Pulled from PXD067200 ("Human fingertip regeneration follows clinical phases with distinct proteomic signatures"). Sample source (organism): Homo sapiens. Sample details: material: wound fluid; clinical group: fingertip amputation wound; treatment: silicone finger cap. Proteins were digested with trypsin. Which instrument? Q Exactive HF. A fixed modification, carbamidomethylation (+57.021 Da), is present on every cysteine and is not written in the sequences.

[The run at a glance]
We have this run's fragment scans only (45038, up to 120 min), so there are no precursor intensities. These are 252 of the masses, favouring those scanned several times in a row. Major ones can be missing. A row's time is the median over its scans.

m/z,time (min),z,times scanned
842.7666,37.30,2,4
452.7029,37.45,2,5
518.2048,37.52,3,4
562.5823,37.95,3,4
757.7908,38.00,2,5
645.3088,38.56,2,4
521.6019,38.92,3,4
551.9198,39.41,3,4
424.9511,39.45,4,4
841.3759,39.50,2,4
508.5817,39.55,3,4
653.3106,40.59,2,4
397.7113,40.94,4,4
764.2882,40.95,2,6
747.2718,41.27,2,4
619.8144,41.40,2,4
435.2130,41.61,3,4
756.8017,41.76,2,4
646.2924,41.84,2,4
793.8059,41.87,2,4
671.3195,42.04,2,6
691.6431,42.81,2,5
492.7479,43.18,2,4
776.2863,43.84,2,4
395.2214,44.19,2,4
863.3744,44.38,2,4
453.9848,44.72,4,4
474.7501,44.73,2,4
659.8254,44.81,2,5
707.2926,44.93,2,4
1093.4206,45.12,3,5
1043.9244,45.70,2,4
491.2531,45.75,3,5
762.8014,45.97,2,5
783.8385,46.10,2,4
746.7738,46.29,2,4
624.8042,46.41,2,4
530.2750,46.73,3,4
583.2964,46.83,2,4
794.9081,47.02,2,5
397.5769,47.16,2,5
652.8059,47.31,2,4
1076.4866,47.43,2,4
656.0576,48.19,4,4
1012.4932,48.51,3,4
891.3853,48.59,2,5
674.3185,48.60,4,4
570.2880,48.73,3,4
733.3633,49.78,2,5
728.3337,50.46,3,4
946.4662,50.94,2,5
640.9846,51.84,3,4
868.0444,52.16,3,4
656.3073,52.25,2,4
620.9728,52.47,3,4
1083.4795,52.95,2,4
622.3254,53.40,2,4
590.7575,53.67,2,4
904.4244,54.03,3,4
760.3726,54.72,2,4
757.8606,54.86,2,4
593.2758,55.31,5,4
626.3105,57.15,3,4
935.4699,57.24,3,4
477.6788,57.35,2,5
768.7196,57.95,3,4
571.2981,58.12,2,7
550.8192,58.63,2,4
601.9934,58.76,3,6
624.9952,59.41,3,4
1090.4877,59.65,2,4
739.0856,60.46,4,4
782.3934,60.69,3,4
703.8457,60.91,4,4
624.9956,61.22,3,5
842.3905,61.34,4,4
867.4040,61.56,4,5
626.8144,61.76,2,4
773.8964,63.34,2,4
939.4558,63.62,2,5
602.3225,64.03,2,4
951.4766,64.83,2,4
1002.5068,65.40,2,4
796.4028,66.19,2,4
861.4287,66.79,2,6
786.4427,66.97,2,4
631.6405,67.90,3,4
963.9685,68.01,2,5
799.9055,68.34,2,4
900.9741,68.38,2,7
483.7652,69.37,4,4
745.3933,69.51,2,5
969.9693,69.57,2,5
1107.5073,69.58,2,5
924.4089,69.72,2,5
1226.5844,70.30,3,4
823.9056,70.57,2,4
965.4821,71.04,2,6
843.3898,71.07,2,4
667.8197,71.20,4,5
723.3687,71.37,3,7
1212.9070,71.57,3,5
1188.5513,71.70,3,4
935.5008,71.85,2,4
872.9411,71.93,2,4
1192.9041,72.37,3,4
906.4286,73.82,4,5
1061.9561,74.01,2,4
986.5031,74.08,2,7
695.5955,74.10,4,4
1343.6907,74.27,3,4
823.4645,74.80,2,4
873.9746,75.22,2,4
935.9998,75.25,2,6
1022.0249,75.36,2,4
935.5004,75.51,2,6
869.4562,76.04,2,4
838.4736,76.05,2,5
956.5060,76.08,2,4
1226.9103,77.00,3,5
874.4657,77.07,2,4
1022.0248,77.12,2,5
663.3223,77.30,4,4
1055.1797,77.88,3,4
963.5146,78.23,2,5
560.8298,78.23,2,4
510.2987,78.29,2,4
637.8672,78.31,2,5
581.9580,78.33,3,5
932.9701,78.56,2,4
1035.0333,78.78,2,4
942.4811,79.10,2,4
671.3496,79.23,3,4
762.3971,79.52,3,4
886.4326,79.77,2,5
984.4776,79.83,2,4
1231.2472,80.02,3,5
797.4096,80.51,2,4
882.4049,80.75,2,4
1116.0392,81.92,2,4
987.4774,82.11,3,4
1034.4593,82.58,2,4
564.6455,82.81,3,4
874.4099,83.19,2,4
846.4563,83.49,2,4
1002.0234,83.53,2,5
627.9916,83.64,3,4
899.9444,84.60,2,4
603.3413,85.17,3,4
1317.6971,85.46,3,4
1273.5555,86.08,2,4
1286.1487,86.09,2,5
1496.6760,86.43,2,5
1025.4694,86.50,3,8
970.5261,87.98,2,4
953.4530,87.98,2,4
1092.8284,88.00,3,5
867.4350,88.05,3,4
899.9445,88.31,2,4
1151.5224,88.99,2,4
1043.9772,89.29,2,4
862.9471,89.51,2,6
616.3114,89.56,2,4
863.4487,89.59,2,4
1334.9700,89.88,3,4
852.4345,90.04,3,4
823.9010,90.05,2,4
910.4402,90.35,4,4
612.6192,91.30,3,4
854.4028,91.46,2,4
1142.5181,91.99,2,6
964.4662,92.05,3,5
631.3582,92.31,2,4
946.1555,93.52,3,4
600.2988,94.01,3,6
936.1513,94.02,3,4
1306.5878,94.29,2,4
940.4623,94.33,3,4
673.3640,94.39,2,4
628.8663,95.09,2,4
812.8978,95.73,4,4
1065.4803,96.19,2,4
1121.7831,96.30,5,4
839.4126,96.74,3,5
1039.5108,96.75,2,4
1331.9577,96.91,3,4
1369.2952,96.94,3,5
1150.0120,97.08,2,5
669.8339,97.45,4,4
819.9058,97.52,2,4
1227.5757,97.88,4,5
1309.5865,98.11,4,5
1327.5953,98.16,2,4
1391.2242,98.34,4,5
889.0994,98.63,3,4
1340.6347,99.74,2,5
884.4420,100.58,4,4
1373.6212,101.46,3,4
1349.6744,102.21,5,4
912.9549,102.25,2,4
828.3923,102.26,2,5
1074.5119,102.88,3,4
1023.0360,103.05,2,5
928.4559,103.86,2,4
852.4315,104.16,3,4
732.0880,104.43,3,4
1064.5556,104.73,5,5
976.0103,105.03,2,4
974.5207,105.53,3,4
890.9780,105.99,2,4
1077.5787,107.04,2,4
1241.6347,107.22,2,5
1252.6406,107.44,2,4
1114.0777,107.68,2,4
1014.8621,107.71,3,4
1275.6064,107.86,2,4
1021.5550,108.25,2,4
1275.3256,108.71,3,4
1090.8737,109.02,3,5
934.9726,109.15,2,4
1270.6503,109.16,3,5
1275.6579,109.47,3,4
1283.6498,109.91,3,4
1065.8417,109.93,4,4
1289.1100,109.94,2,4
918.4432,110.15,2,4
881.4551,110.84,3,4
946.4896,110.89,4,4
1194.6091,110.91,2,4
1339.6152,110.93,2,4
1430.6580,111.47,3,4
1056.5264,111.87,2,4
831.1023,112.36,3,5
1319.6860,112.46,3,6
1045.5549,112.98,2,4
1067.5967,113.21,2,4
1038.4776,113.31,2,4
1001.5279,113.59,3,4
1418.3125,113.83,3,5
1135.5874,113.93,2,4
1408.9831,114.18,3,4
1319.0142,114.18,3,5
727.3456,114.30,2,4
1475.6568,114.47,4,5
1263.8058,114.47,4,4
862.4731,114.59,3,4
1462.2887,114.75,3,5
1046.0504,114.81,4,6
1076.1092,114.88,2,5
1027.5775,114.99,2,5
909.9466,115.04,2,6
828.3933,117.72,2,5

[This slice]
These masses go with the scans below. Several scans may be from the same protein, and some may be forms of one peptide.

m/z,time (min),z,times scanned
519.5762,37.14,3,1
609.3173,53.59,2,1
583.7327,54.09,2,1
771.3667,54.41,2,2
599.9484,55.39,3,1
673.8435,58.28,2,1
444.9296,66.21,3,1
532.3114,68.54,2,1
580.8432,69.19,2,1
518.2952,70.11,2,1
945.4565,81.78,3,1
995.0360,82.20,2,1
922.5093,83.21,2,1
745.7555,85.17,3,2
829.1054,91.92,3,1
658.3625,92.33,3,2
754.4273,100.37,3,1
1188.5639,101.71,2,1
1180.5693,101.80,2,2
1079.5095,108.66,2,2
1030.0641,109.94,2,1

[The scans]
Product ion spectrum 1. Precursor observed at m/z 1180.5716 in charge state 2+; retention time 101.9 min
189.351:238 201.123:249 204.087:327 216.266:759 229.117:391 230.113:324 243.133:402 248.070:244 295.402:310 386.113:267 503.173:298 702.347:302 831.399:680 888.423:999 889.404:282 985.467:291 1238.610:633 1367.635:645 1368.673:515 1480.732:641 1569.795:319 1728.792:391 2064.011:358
Top candidate: [Delta:H(2)C(2)]-RLDYQEGPPGVEISCWSVEL (outside chance, 35%)
Ions assigned: 702.347 b5 | 831.399 b6 | 888.423 b7 | 985.467 b8 | 1238.610 b11 | 1367.635 b12 | 1480.732 b13 | 243.133 y2-18 | 201.123 internal-IS | 229.117 internal-LD | 248.070 internal-SC

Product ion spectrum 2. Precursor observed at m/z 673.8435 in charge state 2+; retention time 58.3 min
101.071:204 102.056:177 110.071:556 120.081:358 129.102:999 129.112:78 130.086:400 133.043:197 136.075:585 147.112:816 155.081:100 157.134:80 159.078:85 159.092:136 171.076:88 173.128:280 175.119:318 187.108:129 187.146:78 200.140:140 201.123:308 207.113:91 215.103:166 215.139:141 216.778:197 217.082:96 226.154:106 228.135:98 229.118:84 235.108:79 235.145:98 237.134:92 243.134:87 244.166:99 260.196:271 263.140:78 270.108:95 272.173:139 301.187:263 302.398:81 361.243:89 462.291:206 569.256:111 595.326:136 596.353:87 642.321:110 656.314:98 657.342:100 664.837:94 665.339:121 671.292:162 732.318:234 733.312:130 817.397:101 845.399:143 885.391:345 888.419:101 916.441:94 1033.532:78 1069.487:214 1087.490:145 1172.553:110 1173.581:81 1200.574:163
Top candidate: [Acetyl]-DRDLEVDTTLK (uncertain, 60%)
Ions assigned: 147.112 y1 | 260.196 y2 | 361.243 y3 | 462.291 y4 | 1033.532 y9 | 595.326 y10^2+ | 671.292 b5 | 885.391 b7 | 1087.490 b9 | 1200.574 b10 | 129.102 y1-18 | 130.086 y1-17 | 1069.487 b9-18 | 664.837 p-18^2+ | 665.339 p-17^2+ | 102.056 E immonium | 129.112 R immonium

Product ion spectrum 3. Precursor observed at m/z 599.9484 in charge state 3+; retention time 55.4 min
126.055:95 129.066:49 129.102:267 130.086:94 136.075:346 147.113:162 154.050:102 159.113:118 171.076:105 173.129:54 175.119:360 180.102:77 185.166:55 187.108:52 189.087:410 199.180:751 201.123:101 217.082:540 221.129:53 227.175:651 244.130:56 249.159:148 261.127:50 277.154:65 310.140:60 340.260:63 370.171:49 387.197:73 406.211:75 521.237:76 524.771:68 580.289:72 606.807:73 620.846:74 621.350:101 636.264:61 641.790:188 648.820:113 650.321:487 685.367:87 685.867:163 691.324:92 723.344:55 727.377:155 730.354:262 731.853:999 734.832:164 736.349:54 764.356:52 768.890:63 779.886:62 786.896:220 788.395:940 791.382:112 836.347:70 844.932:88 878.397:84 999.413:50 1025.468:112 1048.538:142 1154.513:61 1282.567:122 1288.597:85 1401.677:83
Top candidate: SEISVGAEFNKDDCVK (secure, 99%)
Ions assigned: 147.113 y1 | 406.211 y3 | 521.237 y4 | 636.264 y5 | 764.356 y6 | 878.397 y7 | 1025.468 y8 | 1154.513 y9 | 1282.567 y11 | 641.790 y11^2+ | 691.324 y12^2+ | 734.832 y13^2+ | 791.382 y14^2+ | 217.082 b2 | 129.102 y1-18 | 130.086 y1-17 | 189.087 a2 | 244.130 internal-SVG

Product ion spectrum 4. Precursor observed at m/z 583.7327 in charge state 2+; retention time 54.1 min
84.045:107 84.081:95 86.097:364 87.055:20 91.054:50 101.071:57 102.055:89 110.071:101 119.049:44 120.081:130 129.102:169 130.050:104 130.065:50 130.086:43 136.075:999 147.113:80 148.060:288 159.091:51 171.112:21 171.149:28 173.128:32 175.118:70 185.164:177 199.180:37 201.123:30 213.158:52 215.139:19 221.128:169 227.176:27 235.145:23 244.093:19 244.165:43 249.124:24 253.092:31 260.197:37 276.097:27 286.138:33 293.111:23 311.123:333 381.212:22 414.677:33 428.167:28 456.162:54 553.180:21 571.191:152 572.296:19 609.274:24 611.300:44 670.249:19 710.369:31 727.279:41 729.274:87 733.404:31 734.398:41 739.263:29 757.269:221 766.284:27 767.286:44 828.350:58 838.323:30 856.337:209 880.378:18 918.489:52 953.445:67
Top candidate: SCAHDWVYE (secure, 99%)
Ions assigned: 148.060 y1 | 311.123 y2 | 456.162 b4 | 571.191 b5 | 757.269 b6 | 856.337 b7 | 130.050 y1-18 | 293.111 y2-18 | 553.180 b5-18 | 739.263 b6-18 | 838.323 b7-18 | 428.167 a4 | 729.274 a6 | 253.092 internal-HD | 84.045 E-18 immonium | 102.055 E immonium | 110.071 H immonium | 136.075 Y immonium | 159.091 W immonium

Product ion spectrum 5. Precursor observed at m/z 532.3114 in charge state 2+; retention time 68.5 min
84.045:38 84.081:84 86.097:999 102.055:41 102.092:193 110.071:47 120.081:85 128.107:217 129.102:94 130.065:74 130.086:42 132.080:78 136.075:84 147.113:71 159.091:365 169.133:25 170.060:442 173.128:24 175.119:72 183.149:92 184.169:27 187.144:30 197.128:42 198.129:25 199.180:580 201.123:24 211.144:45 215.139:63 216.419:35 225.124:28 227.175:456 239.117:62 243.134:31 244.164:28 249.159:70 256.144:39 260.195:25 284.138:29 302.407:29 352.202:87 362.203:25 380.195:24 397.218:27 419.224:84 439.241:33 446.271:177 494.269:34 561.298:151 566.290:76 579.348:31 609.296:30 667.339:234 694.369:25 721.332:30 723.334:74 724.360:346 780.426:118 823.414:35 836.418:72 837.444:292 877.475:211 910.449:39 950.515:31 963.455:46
Top candidate: ILGLEYSLR (secure, 99%)
Ions assigned: 175.119 y1 | 667.339 y5 | 780.426 y6 | 837.444 y7 | 419.224 y7^2+ | 950.515 y8 | 227.175 b2 | 199.180 a2 | 173.128 internal-SL-28 | 201.123 internal-SL | 215.139 internal-LE-28 | 225.124 internal-LE-18 | 243.134 internal-LE | 84.045 E-18 immonium | 86.097 L/I immonium | 102.055 E immonium | 136.075 Y immonium

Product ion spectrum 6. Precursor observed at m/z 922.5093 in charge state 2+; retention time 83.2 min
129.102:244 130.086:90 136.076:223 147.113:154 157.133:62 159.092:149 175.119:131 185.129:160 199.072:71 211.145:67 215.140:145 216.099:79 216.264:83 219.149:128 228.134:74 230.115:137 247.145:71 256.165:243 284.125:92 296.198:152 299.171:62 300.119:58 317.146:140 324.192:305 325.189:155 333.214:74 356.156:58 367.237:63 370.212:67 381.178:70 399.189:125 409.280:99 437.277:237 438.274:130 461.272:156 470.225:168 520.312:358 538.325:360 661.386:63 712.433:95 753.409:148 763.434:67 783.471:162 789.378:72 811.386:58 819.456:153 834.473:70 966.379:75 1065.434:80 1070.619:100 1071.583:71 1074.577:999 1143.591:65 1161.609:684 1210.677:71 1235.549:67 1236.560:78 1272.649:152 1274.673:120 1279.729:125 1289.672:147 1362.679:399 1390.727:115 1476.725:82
Top candidate: QLVLTQSPSASASLGASVK (secure, 99%)
Ions assigned: 147.113 y1 | 333.214 y3 | 461.272 y5 | 661.386 y7 | 819.456 y9 | 1074.577 y12 | 1161.609 y13 | 1289.672 y14 | 1390.727 y15 | 129.102 y1-18 | 130.086 y1-17 | 1143.591 y13-18 | 1272.649 y14-17 | 324.192 b3-17 | 437.277 b4-17 | 538.325 b5-17 | 753.409 b7-17 | 215.140 internal-LT | 216.099 internal-QS | 230.115 internal-TQ | 317.146 internal-TQS

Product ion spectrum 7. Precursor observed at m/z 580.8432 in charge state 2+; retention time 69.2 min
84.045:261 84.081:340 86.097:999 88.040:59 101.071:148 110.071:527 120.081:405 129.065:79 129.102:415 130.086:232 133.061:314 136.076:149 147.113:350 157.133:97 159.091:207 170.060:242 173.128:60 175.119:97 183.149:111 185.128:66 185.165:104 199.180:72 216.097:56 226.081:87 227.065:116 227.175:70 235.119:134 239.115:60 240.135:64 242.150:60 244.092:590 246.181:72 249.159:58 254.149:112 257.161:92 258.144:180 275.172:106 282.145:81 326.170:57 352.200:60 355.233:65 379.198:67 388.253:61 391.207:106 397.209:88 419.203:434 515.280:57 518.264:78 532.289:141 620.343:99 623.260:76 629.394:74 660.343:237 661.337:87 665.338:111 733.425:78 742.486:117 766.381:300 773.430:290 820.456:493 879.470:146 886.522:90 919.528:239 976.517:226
Top candidate: RFLS[Formyl]QLIQK (uncertain, 60%) / [Formyl]-RFLSQLIQK (outside chance, 25%)
Localization is not certain.
Ions assigned (best match): 147.113 y1 | 275.172 y2 | 388.253 y3 | 629.394 y5 | 532.289 b4 | 660.343 b5 | 773.430 b6 | 886.522 b7 | 129.102 y1-18 | 130.086 y1-17 | 257.161 y2-18 | 258.144 y2-17 | 355.233 internal-QLI | 84.045 Q-17 immonium | 84.081 K-17 immonium | 86.097 L/I immonium | 101.071 Q immonium | 120.081 F immonium

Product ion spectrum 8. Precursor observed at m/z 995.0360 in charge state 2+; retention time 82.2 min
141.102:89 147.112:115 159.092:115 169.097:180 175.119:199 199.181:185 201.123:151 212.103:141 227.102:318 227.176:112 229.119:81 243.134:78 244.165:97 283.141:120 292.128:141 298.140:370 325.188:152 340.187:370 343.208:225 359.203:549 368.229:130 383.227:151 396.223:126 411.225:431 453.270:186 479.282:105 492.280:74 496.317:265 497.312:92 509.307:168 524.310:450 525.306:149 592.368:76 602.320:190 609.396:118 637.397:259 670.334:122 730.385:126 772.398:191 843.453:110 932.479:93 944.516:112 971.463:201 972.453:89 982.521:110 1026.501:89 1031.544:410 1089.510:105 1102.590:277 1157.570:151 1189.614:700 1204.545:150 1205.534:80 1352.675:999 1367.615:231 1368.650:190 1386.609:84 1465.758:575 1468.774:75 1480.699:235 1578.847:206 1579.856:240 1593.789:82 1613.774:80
Top candidate: unassigned

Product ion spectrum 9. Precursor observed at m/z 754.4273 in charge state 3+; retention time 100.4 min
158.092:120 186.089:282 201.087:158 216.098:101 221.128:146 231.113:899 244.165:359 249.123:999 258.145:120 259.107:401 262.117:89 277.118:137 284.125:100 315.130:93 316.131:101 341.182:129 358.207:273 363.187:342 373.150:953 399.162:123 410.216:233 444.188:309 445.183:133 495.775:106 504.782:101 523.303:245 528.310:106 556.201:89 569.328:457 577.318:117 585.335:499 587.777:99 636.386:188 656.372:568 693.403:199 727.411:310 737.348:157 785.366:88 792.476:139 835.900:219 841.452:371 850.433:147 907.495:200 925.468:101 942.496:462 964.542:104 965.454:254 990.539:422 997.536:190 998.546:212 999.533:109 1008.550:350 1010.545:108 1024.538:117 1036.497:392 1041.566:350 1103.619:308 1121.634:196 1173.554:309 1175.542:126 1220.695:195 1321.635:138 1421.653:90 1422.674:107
Top candidate: [Delta:H(2)C(2)]-VFHLLGVDTLVVTNAAGGLNPK (uncertain, 50%)
Ions assigned: 244.165 y2 | 358.207 y3 | 528.310 y5 | 585.335 y6 | 656.372 y7 | 727.411 y8 | 841.452 y9 | 942.496 y10 | 1041.566 y11 | 410.216 b3 | 523.303 b4 | 636.386 b5 | 693.403 b6 | 792.476 b7 | 907.495 b8 | 1008.550 b9 | 504.782 b9^2+ | 1121.634 b10 | 1220.695 b11 | 341.182 y3-17 | 925.468 y10-17 | 1024.538 y11-17 | 990.539 b9-18 | 495.775 b9-18^2+ | 1103.619 b10-18 | 158.092 internal-NA-28 | 186.089 internal-NA | 216.098 internal-TN

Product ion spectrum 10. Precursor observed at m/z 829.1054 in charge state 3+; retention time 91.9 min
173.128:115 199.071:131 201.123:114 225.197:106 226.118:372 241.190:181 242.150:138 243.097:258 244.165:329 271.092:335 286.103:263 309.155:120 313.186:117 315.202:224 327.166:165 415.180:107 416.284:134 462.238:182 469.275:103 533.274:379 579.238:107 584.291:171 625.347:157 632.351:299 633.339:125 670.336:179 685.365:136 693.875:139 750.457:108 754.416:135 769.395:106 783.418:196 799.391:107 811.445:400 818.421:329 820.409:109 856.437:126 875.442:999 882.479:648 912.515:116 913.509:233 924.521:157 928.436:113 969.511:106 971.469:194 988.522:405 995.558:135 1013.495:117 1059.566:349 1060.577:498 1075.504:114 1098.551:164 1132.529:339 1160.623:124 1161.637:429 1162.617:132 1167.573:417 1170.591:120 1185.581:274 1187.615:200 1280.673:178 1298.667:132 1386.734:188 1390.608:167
Top candidate: LFNHLSAVSESIQALGWVAM[Oxidation]APK (secure, 99%)
Ions assigned: 244.165 y2 | 315.202 y3 | 462.238 y4 | 533.274 y5 | 632.351 y6 | 818.421 y7 | 875.442 y8 | 988.522 y9 | 1059.566 y10 | 1187.615 y11 | 625.347 b5 | 783.418 b7 | 882.479 b8 | 969.511 b9 | 1098.551 b10 | 1185.581 b11 | 1298.667 b12 | 469.275 y5-64 | 811.445 y8-64 | 995.558 y10-64 | 1170.591 y11-17 | 685.365 y13-18^2+ | 1167.573 b11-18 | 584.291 b11-18^2+ | 1280.673 b12-18 | 173.128 internal-LS-28 | 201.123 internal-LS | 242.150 internal-IQ | 313.186 internal-IQA

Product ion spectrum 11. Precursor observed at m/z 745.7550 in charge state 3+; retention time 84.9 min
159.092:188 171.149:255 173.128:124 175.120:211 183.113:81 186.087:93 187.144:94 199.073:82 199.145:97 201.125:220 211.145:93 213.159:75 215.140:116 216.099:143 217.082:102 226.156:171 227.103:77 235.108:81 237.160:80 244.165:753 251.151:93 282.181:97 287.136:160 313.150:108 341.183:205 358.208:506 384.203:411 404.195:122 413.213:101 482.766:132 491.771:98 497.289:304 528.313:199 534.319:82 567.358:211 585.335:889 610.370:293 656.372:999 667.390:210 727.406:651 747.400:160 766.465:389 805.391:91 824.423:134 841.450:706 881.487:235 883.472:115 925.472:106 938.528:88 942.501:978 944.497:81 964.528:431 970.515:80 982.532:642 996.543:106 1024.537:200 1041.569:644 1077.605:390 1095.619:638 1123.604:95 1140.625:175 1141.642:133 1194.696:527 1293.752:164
Top candidate: VFHLLGVDTLVVTNAAGGLNPK (secure, 99%)
Ions assigned: 244.165 y2 | 358.208 y3 | 528.313 y5 | 585.335 y6 | 656.372 y7 | 727.406 y8 | 841.450 y9 | 942.501 y10 | 1041.569 y11 | 1140.625 y12 | 384.203 b3 | 497.289 b4 | 610.370 b5 | 667.390 b6 | 766.465 b7 | 881.487 b8 | 982.532 b9 | 491.771 b9^2+ | 1095.619 b10 | 1194.696 b11 | 1293.752 b12 | 996.543 b20^2+ | 226.156 y2-18 | 341.183 y3-17 | 824.423 y9-17 | 925.472 y10-17 | 1024.537 y11-17 | 1123.604 y12-17 | 964.528 b9-18 | 482.766 b9-18^2+ | 1077.605 b10-18 | 171.149 internal-VV-28 | 173.128 internal-VT-28 | 183.113 internal-VT-18 | 186.087 internal-NA | 187.144 internal-TL-28 | 199.073 internal-DT-18 | 199.145 internal-VV | 201.125 internal-VT | 213.159 internal-LV | 215.140 internal-TL | 216.099 internal-TN | 217.082 internal-DT | 251.151 internal-HL | 287.136 internal-TNA

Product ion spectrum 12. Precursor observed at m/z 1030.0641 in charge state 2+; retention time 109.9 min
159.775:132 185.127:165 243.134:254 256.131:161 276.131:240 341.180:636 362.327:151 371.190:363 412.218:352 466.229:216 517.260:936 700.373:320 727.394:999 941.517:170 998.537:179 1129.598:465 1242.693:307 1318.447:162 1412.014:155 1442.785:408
Top candidate: LEQFVSILMASIPLPDKAS (probable, 90%)
Ions assigned: 517.260 y5 | 727.394 y7 | 998.537 y10 | 1129.598 y11 | 1242.693 y12 | 1442.785 y14 | 243.134 b2 | 371.190 b3 | 276.131 internal-QF | 341.180 internal-PDK | 412.218 internal-PDKA

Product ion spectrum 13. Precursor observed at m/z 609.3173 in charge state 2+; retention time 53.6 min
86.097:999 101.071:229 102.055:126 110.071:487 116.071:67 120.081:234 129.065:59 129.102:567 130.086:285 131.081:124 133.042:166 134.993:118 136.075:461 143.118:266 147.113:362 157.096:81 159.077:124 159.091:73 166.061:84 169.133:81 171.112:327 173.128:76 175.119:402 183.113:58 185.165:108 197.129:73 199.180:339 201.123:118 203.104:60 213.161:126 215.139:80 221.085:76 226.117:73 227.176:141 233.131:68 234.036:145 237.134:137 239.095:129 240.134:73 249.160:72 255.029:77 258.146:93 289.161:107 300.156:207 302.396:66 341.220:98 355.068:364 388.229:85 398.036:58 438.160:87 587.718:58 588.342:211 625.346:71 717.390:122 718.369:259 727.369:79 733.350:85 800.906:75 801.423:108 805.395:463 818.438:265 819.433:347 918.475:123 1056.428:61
Top candidate: GLEISGTFTHR (uncertain, 60%)
Ions assigned: 175.119 y1 | 718.369 y6 | 918.475 y8 | 171.112 b2 | 300.156 b3 | 805.395 b8 | 143.118 a2 | 240.134 internal-ISG-18 | 258.146 internal-ISG | 86.097 L/I immonium | 102.055 E immonium | 110.071 H immonium | 120.081 F immonium

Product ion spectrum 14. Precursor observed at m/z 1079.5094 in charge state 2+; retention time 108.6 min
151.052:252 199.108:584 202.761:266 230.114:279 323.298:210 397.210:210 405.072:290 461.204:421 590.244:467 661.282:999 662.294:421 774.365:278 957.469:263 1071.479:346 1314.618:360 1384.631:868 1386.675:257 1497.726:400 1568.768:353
Top candidate: [Delta:H(2)C(2)]-TAFDEAIAELDTLSEESYK (uncertain, 40%)
Ions assigned: 397.210 y3 | 1071.479 y9 | 1384.631 y12 | 1497.726 y13 | 1568.768 y14 | 199.108 b2 | 461.204 b4 | 590.244 b5 | 661.282 b6 | 774.365 b7

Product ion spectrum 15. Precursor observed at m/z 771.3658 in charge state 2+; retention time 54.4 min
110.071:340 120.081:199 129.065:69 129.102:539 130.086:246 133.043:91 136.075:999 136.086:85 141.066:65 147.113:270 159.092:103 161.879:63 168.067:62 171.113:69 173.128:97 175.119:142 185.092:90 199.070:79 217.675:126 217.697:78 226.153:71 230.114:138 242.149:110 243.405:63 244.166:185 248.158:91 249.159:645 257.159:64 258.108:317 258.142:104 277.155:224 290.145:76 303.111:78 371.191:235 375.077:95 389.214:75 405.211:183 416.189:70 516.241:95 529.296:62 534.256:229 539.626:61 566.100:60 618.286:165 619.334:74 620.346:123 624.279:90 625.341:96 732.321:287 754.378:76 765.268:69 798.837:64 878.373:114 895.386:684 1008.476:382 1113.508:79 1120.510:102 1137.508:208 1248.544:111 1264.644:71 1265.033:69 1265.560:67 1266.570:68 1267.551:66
Top candidate: YLQEIYNS[Formyl]NNQK (probable, 90%)
Ions assigned: 147.113 y1 | 389.214 y3 | 618.286 y5 | 732.321 y6 | 895.386 y7 | 1008.476 y8 | 1137.508 y9 | 1265.560 y10 | 277.155 b2 | 405.211 b3 | 534.256 b4 | 1267.551 b10 | 129.102 y1-18 | 130.086 y1-17 | 257.159 y2-18 | 258.142 y2-17 | 878.373 y7-17 | 1120.510 y9-17 | 1248.544 y10-17 | 624.279 y10-18^2+ | 516.241 b4-18 | 249.159 a2 | 230.114 internal-QE-28 | 242.149 internal-LQ | 258.108 internal-QE | 371.191 internal-LQE | 136.075 Y immonium | 1266.570 y10 13C

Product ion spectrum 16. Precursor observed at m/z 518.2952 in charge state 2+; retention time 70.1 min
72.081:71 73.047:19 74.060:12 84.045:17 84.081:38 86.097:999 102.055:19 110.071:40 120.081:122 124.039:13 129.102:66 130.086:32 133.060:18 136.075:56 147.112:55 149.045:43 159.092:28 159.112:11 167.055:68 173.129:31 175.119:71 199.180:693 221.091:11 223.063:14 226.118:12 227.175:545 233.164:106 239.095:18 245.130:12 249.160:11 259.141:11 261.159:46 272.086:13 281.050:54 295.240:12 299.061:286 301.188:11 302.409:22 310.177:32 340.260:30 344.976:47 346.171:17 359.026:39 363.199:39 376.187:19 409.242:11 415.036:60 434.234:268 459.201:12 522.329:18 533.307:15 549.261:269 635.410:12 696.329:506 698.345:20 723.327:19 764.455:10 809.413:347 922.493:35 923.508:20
Top candidate: ILLT[Formyl]FSTGR (outside chance, 35%) / ILLTFS[Formyl]TGR (outside chance, 30%) / ILLTFST[Formyl]GR (outside chance, 20%)
Localization is not certain.
Ions assigned (best match): 175.119 y1 | 696.329 y6 | 809.413 y7 | 922.493 y8 | 227.175 b2 | 340.260 b3 | 199.180 a2 | 74.060 T immonium | 86.097 L/I immonium | 120.081 F immonium

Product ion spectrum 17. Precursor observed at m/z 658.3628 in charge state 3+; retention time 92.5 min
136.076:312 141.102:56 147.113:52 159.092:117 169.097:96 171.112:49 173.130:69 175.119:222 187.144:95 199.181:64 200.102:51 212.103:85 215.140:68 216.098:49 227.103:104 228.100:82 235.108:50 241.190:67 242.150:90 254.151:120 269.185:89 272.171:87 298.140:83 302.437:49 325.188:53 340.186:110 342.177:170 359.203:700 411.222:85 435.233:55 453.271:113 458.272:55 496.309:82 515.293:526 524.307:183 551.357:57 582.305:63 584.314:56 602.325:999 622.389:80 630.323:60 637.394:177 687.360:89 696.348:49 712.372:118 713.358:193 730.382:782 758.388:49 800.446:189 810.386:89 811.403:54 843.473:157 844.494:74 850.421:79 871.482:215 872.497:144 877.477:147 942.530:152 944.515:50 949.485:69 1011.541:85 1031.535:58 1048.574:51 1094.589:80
Top candidate: APELLIYAASTLQSGVPSR (secure, 99%)
Ions assigned: 175.119 y1 | 359.203 y3 | 458.272 y4 | 515.293 y5 | 602.325 y6 | 730.382 y7 | 843.473 y8 | 944.515 y9 | 1031.535 y10 | 169.097 b2 | 298.140 b3 | 411.222 b4 | 524.307 b5 | 637.394 b6 | 800.446 b7 | 871.482 b8 | 942.530 b9 | 342.177 y3-17 | 584.314 y6-18 | 712.372 y7-18 | 713.358 y7-17 | 1011.541 b10-18 | 141.102 a2 | 496.309 a5 | 187.144 internal-TL-28 | 215.140 internal-TL | 216.098 internal-QS | 227.103 internal-PE | 235.108 internal-YA | 242.150 internal-LQ | 254.151 internal-GVP | 340.186 internal-PEL | 453.271 internal-PELL | 136.076 Y immonium

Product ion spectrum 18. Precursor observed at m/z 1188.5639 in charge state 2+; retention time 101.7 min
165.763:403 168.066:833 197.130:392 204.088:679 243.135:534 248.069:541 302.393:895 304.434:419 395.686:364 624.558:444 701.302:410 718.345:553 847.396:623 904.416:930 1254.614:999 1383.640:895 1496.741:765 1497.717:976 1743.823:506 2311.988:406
Top candidate: [Acetyl]-RLDYQEGPPGVEISCWSVEL (outside chance, 35%)
Ions assigned: 718.345 b5 | 847.396 b6 | 904.416 b7 | 1254.614 b11 | 1383.640 b12 | 1496.741 b13 | 1743.823 b15 | 243.135 y2-18 | 248.069 internal-SC

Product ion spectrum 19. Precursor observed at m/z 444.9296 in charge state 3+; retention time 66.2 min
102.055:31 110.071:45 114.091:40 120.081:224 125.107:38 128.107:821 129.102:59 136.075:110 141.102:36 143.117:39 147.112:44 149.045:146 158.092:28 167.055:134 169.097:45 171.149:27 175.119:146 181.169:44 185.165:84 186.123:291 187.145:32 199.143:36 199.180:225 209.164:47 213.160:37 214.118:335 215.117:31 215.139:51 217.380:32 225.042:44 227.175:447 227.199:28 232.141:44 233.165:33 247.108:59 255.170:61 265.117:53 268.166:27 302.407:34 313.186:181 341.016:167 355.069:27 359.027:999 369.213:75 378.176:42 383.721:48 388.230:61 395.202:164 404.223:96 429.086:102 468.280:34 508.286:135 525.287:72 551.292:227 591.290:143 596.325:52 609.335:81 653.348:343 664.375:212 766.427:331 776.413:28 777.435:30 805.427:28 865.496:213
Top candidate: [Acetyl]-LVNVVLGAHNVR (probable, 85%)
Ions assigned: 175.119 y1 | 388.230 y3 | 525.287 y4 | 596.325 y5 | 653.348 y6 | 766.427 y7 | 383.721 y7^2+ | 865.496 y8 | 255.170 b2 | 369.213 b3 | 468.280 b4 | 158.092 y1-17 | 128.107 a1 | 227.175 a2 | 313.186 internal-VNV | 110.071 H immonium

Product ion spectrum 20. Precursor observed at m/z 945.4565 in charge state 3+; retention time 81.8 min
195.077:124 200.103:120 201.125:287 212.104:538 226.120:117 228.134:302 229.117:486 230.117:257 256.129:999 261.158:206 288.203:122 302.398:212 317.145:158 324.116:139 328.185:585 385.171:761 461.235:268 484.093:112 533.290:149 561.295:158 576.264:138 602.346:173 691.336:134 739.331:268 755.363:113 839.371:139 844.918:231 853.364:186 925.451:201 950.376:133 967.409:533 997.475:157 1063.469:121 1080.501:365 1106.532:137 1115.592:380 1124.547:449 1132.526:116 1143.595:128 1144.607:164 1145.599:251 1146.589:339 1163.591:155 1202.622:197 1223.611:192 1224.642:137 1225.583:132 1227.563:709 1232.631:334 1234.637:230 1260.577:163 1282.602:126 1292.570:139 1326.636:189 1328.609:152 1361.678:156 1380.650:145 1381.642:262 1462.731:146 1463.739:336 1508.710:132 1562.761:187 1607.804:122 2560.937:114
Top candidate: [Delta:H(2)C(2)]-TQEPTQQHFSVAQVFLNNYDAENK (probable, 85%)
Ions assigned: 261.158 y2 | 461.235 y4 | 576.264 y5 | 739.331 y6 | 853.364 y7 | 967.409 y8 | 1080.501 y9 | 1227.563 y10 | 1326.636 y11 | 1225.583 y21^2+ | 256.129 b2 | 385.171 b3 | 1380.650 b12 | 1508.710 b13 | 1607.804 b14 | 950.376 y8-17 | 1063.469 y9-17 | 1292.570 b11-17 | 925.451 b16-18^2+ | 228.134 a2

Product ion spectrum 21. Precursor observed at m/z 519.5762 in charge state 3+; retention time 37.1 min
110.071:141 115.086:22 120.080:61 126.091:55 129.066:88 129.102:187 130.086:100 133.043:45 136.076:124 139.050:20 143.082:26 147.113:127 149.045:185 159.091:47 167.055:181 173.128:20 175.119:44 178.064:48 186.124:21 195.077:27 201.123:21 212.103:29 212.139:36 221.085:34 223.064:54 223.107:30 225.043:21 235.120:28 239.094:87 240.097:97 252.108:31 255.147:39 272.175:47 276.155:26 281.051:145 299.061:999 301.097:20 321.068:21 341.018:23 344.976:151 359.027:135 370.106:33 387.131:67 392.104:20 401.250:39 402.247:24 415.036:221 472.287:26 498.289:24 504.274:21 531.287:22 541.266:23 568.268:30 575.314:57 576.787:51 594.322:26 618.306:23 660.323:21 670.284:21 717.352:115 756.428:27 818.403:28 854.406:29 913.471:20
Top candidate: EQM[Oxidation]ALNHGEEQVR (probable, 90%)
Ions assigned: 175.119 y1 | 402.247 y3 | 531.287 y4 | 660.323 y5 | 717.352 y6 | 854.406 y7 | 541.266 y9^2+ | 576.787 y10^2+ | 568.268 y10-17^2+ | 240.097 b2-18 | 387.131 b3-18 | 110.071 H immonium

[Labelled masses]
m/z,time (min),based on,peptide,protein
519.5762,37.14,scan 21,EQM[Oxidation]ALNHGEEQVR,BPGM
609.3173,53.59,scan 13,GLEISGTFTHR (uncertain),"AP2B1, if the peptide is right"
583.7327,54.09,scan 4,SCAHDWVYE,NME2 (or a close relative)
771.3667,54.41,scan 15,YLQEIYNS[Formyl]NNQK,FGG
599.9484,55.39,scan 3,SEISVGAEFNKDDCVK,C9
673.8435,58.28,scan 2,[Acetyl]-DRDLEVDTTLK (uncertain),"COL1A1, if the peptide is right"
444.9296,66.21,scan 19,[Acetyl]-LVNVVLGAHNVR,PRTN3
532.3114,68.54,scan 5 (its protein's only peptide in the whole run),ILGLEYSLR,HELZ2 (rests on one peptide)
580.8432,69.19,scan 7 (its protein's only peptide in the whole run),RFLS[Formyl]QLIQK (site uncertain),AQR (rests on one peptide)
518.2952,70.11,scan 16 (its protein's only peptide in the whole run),ILLT[Formyl]FSTGR (site uncertain),MMP16 (rests on one peptide)
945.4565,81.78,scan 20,[Delta:H(2)C(2)]-TQEPTQQHFSVAQVFLNNYDAENK,PRTN3
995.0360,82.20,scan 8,not assigned,-
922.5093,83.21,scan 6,QLVLTQSPSASASLGASVK,IGLV4-69
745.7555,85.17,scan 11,VFHLLGVDTLVVTNAAGGLNPK,PNP
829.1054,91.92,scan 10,LFNHLSAVSESIQALGWVAM[Oxidation]APK,CAP1
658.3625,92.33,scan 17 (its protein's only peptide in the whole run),APELLIYAASTLQSGVPSR,IGKV1D-8 (rests on one peptide)
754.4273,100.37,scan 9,[Delta:H(2)C(2)]-VFHLLGVDTLVVTNAAGGLNPK (uncertain),"PNP, if the peptide is right"
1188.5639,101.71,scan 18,[Acetyl]-RLDYQEGPPGVEISCWSVEL (only a guess),"ITIH4, if the peptide is right"
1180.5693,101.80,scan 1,[Delta:H(2)C(2)]-RLDYQEGPPGVEISCWSVEL (only a guess),"ITIH4, if the peptide is right"
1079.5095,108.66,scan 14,[Delta:H(2)C(2)]-TAFDEAIAELDTLSEESYK (only a guess),"YWHAZ, if the peptide is right"
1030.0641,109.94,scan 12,LEQFVSILMASIPLPDKAS,PNP

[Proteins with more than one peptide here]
- Scans 11 and 12: 2 peptides of Purine nucleoside phosphorylase (PNP, P00491). These scans cover residues 102-123 and 271-289 of its 289 residues. Scan 9 may belong here too.
- Scans 19 and 20: 2 peptides of Myeloblastin (PRTN3, P24158). These scans cover residues 80-115 of its 256 residues.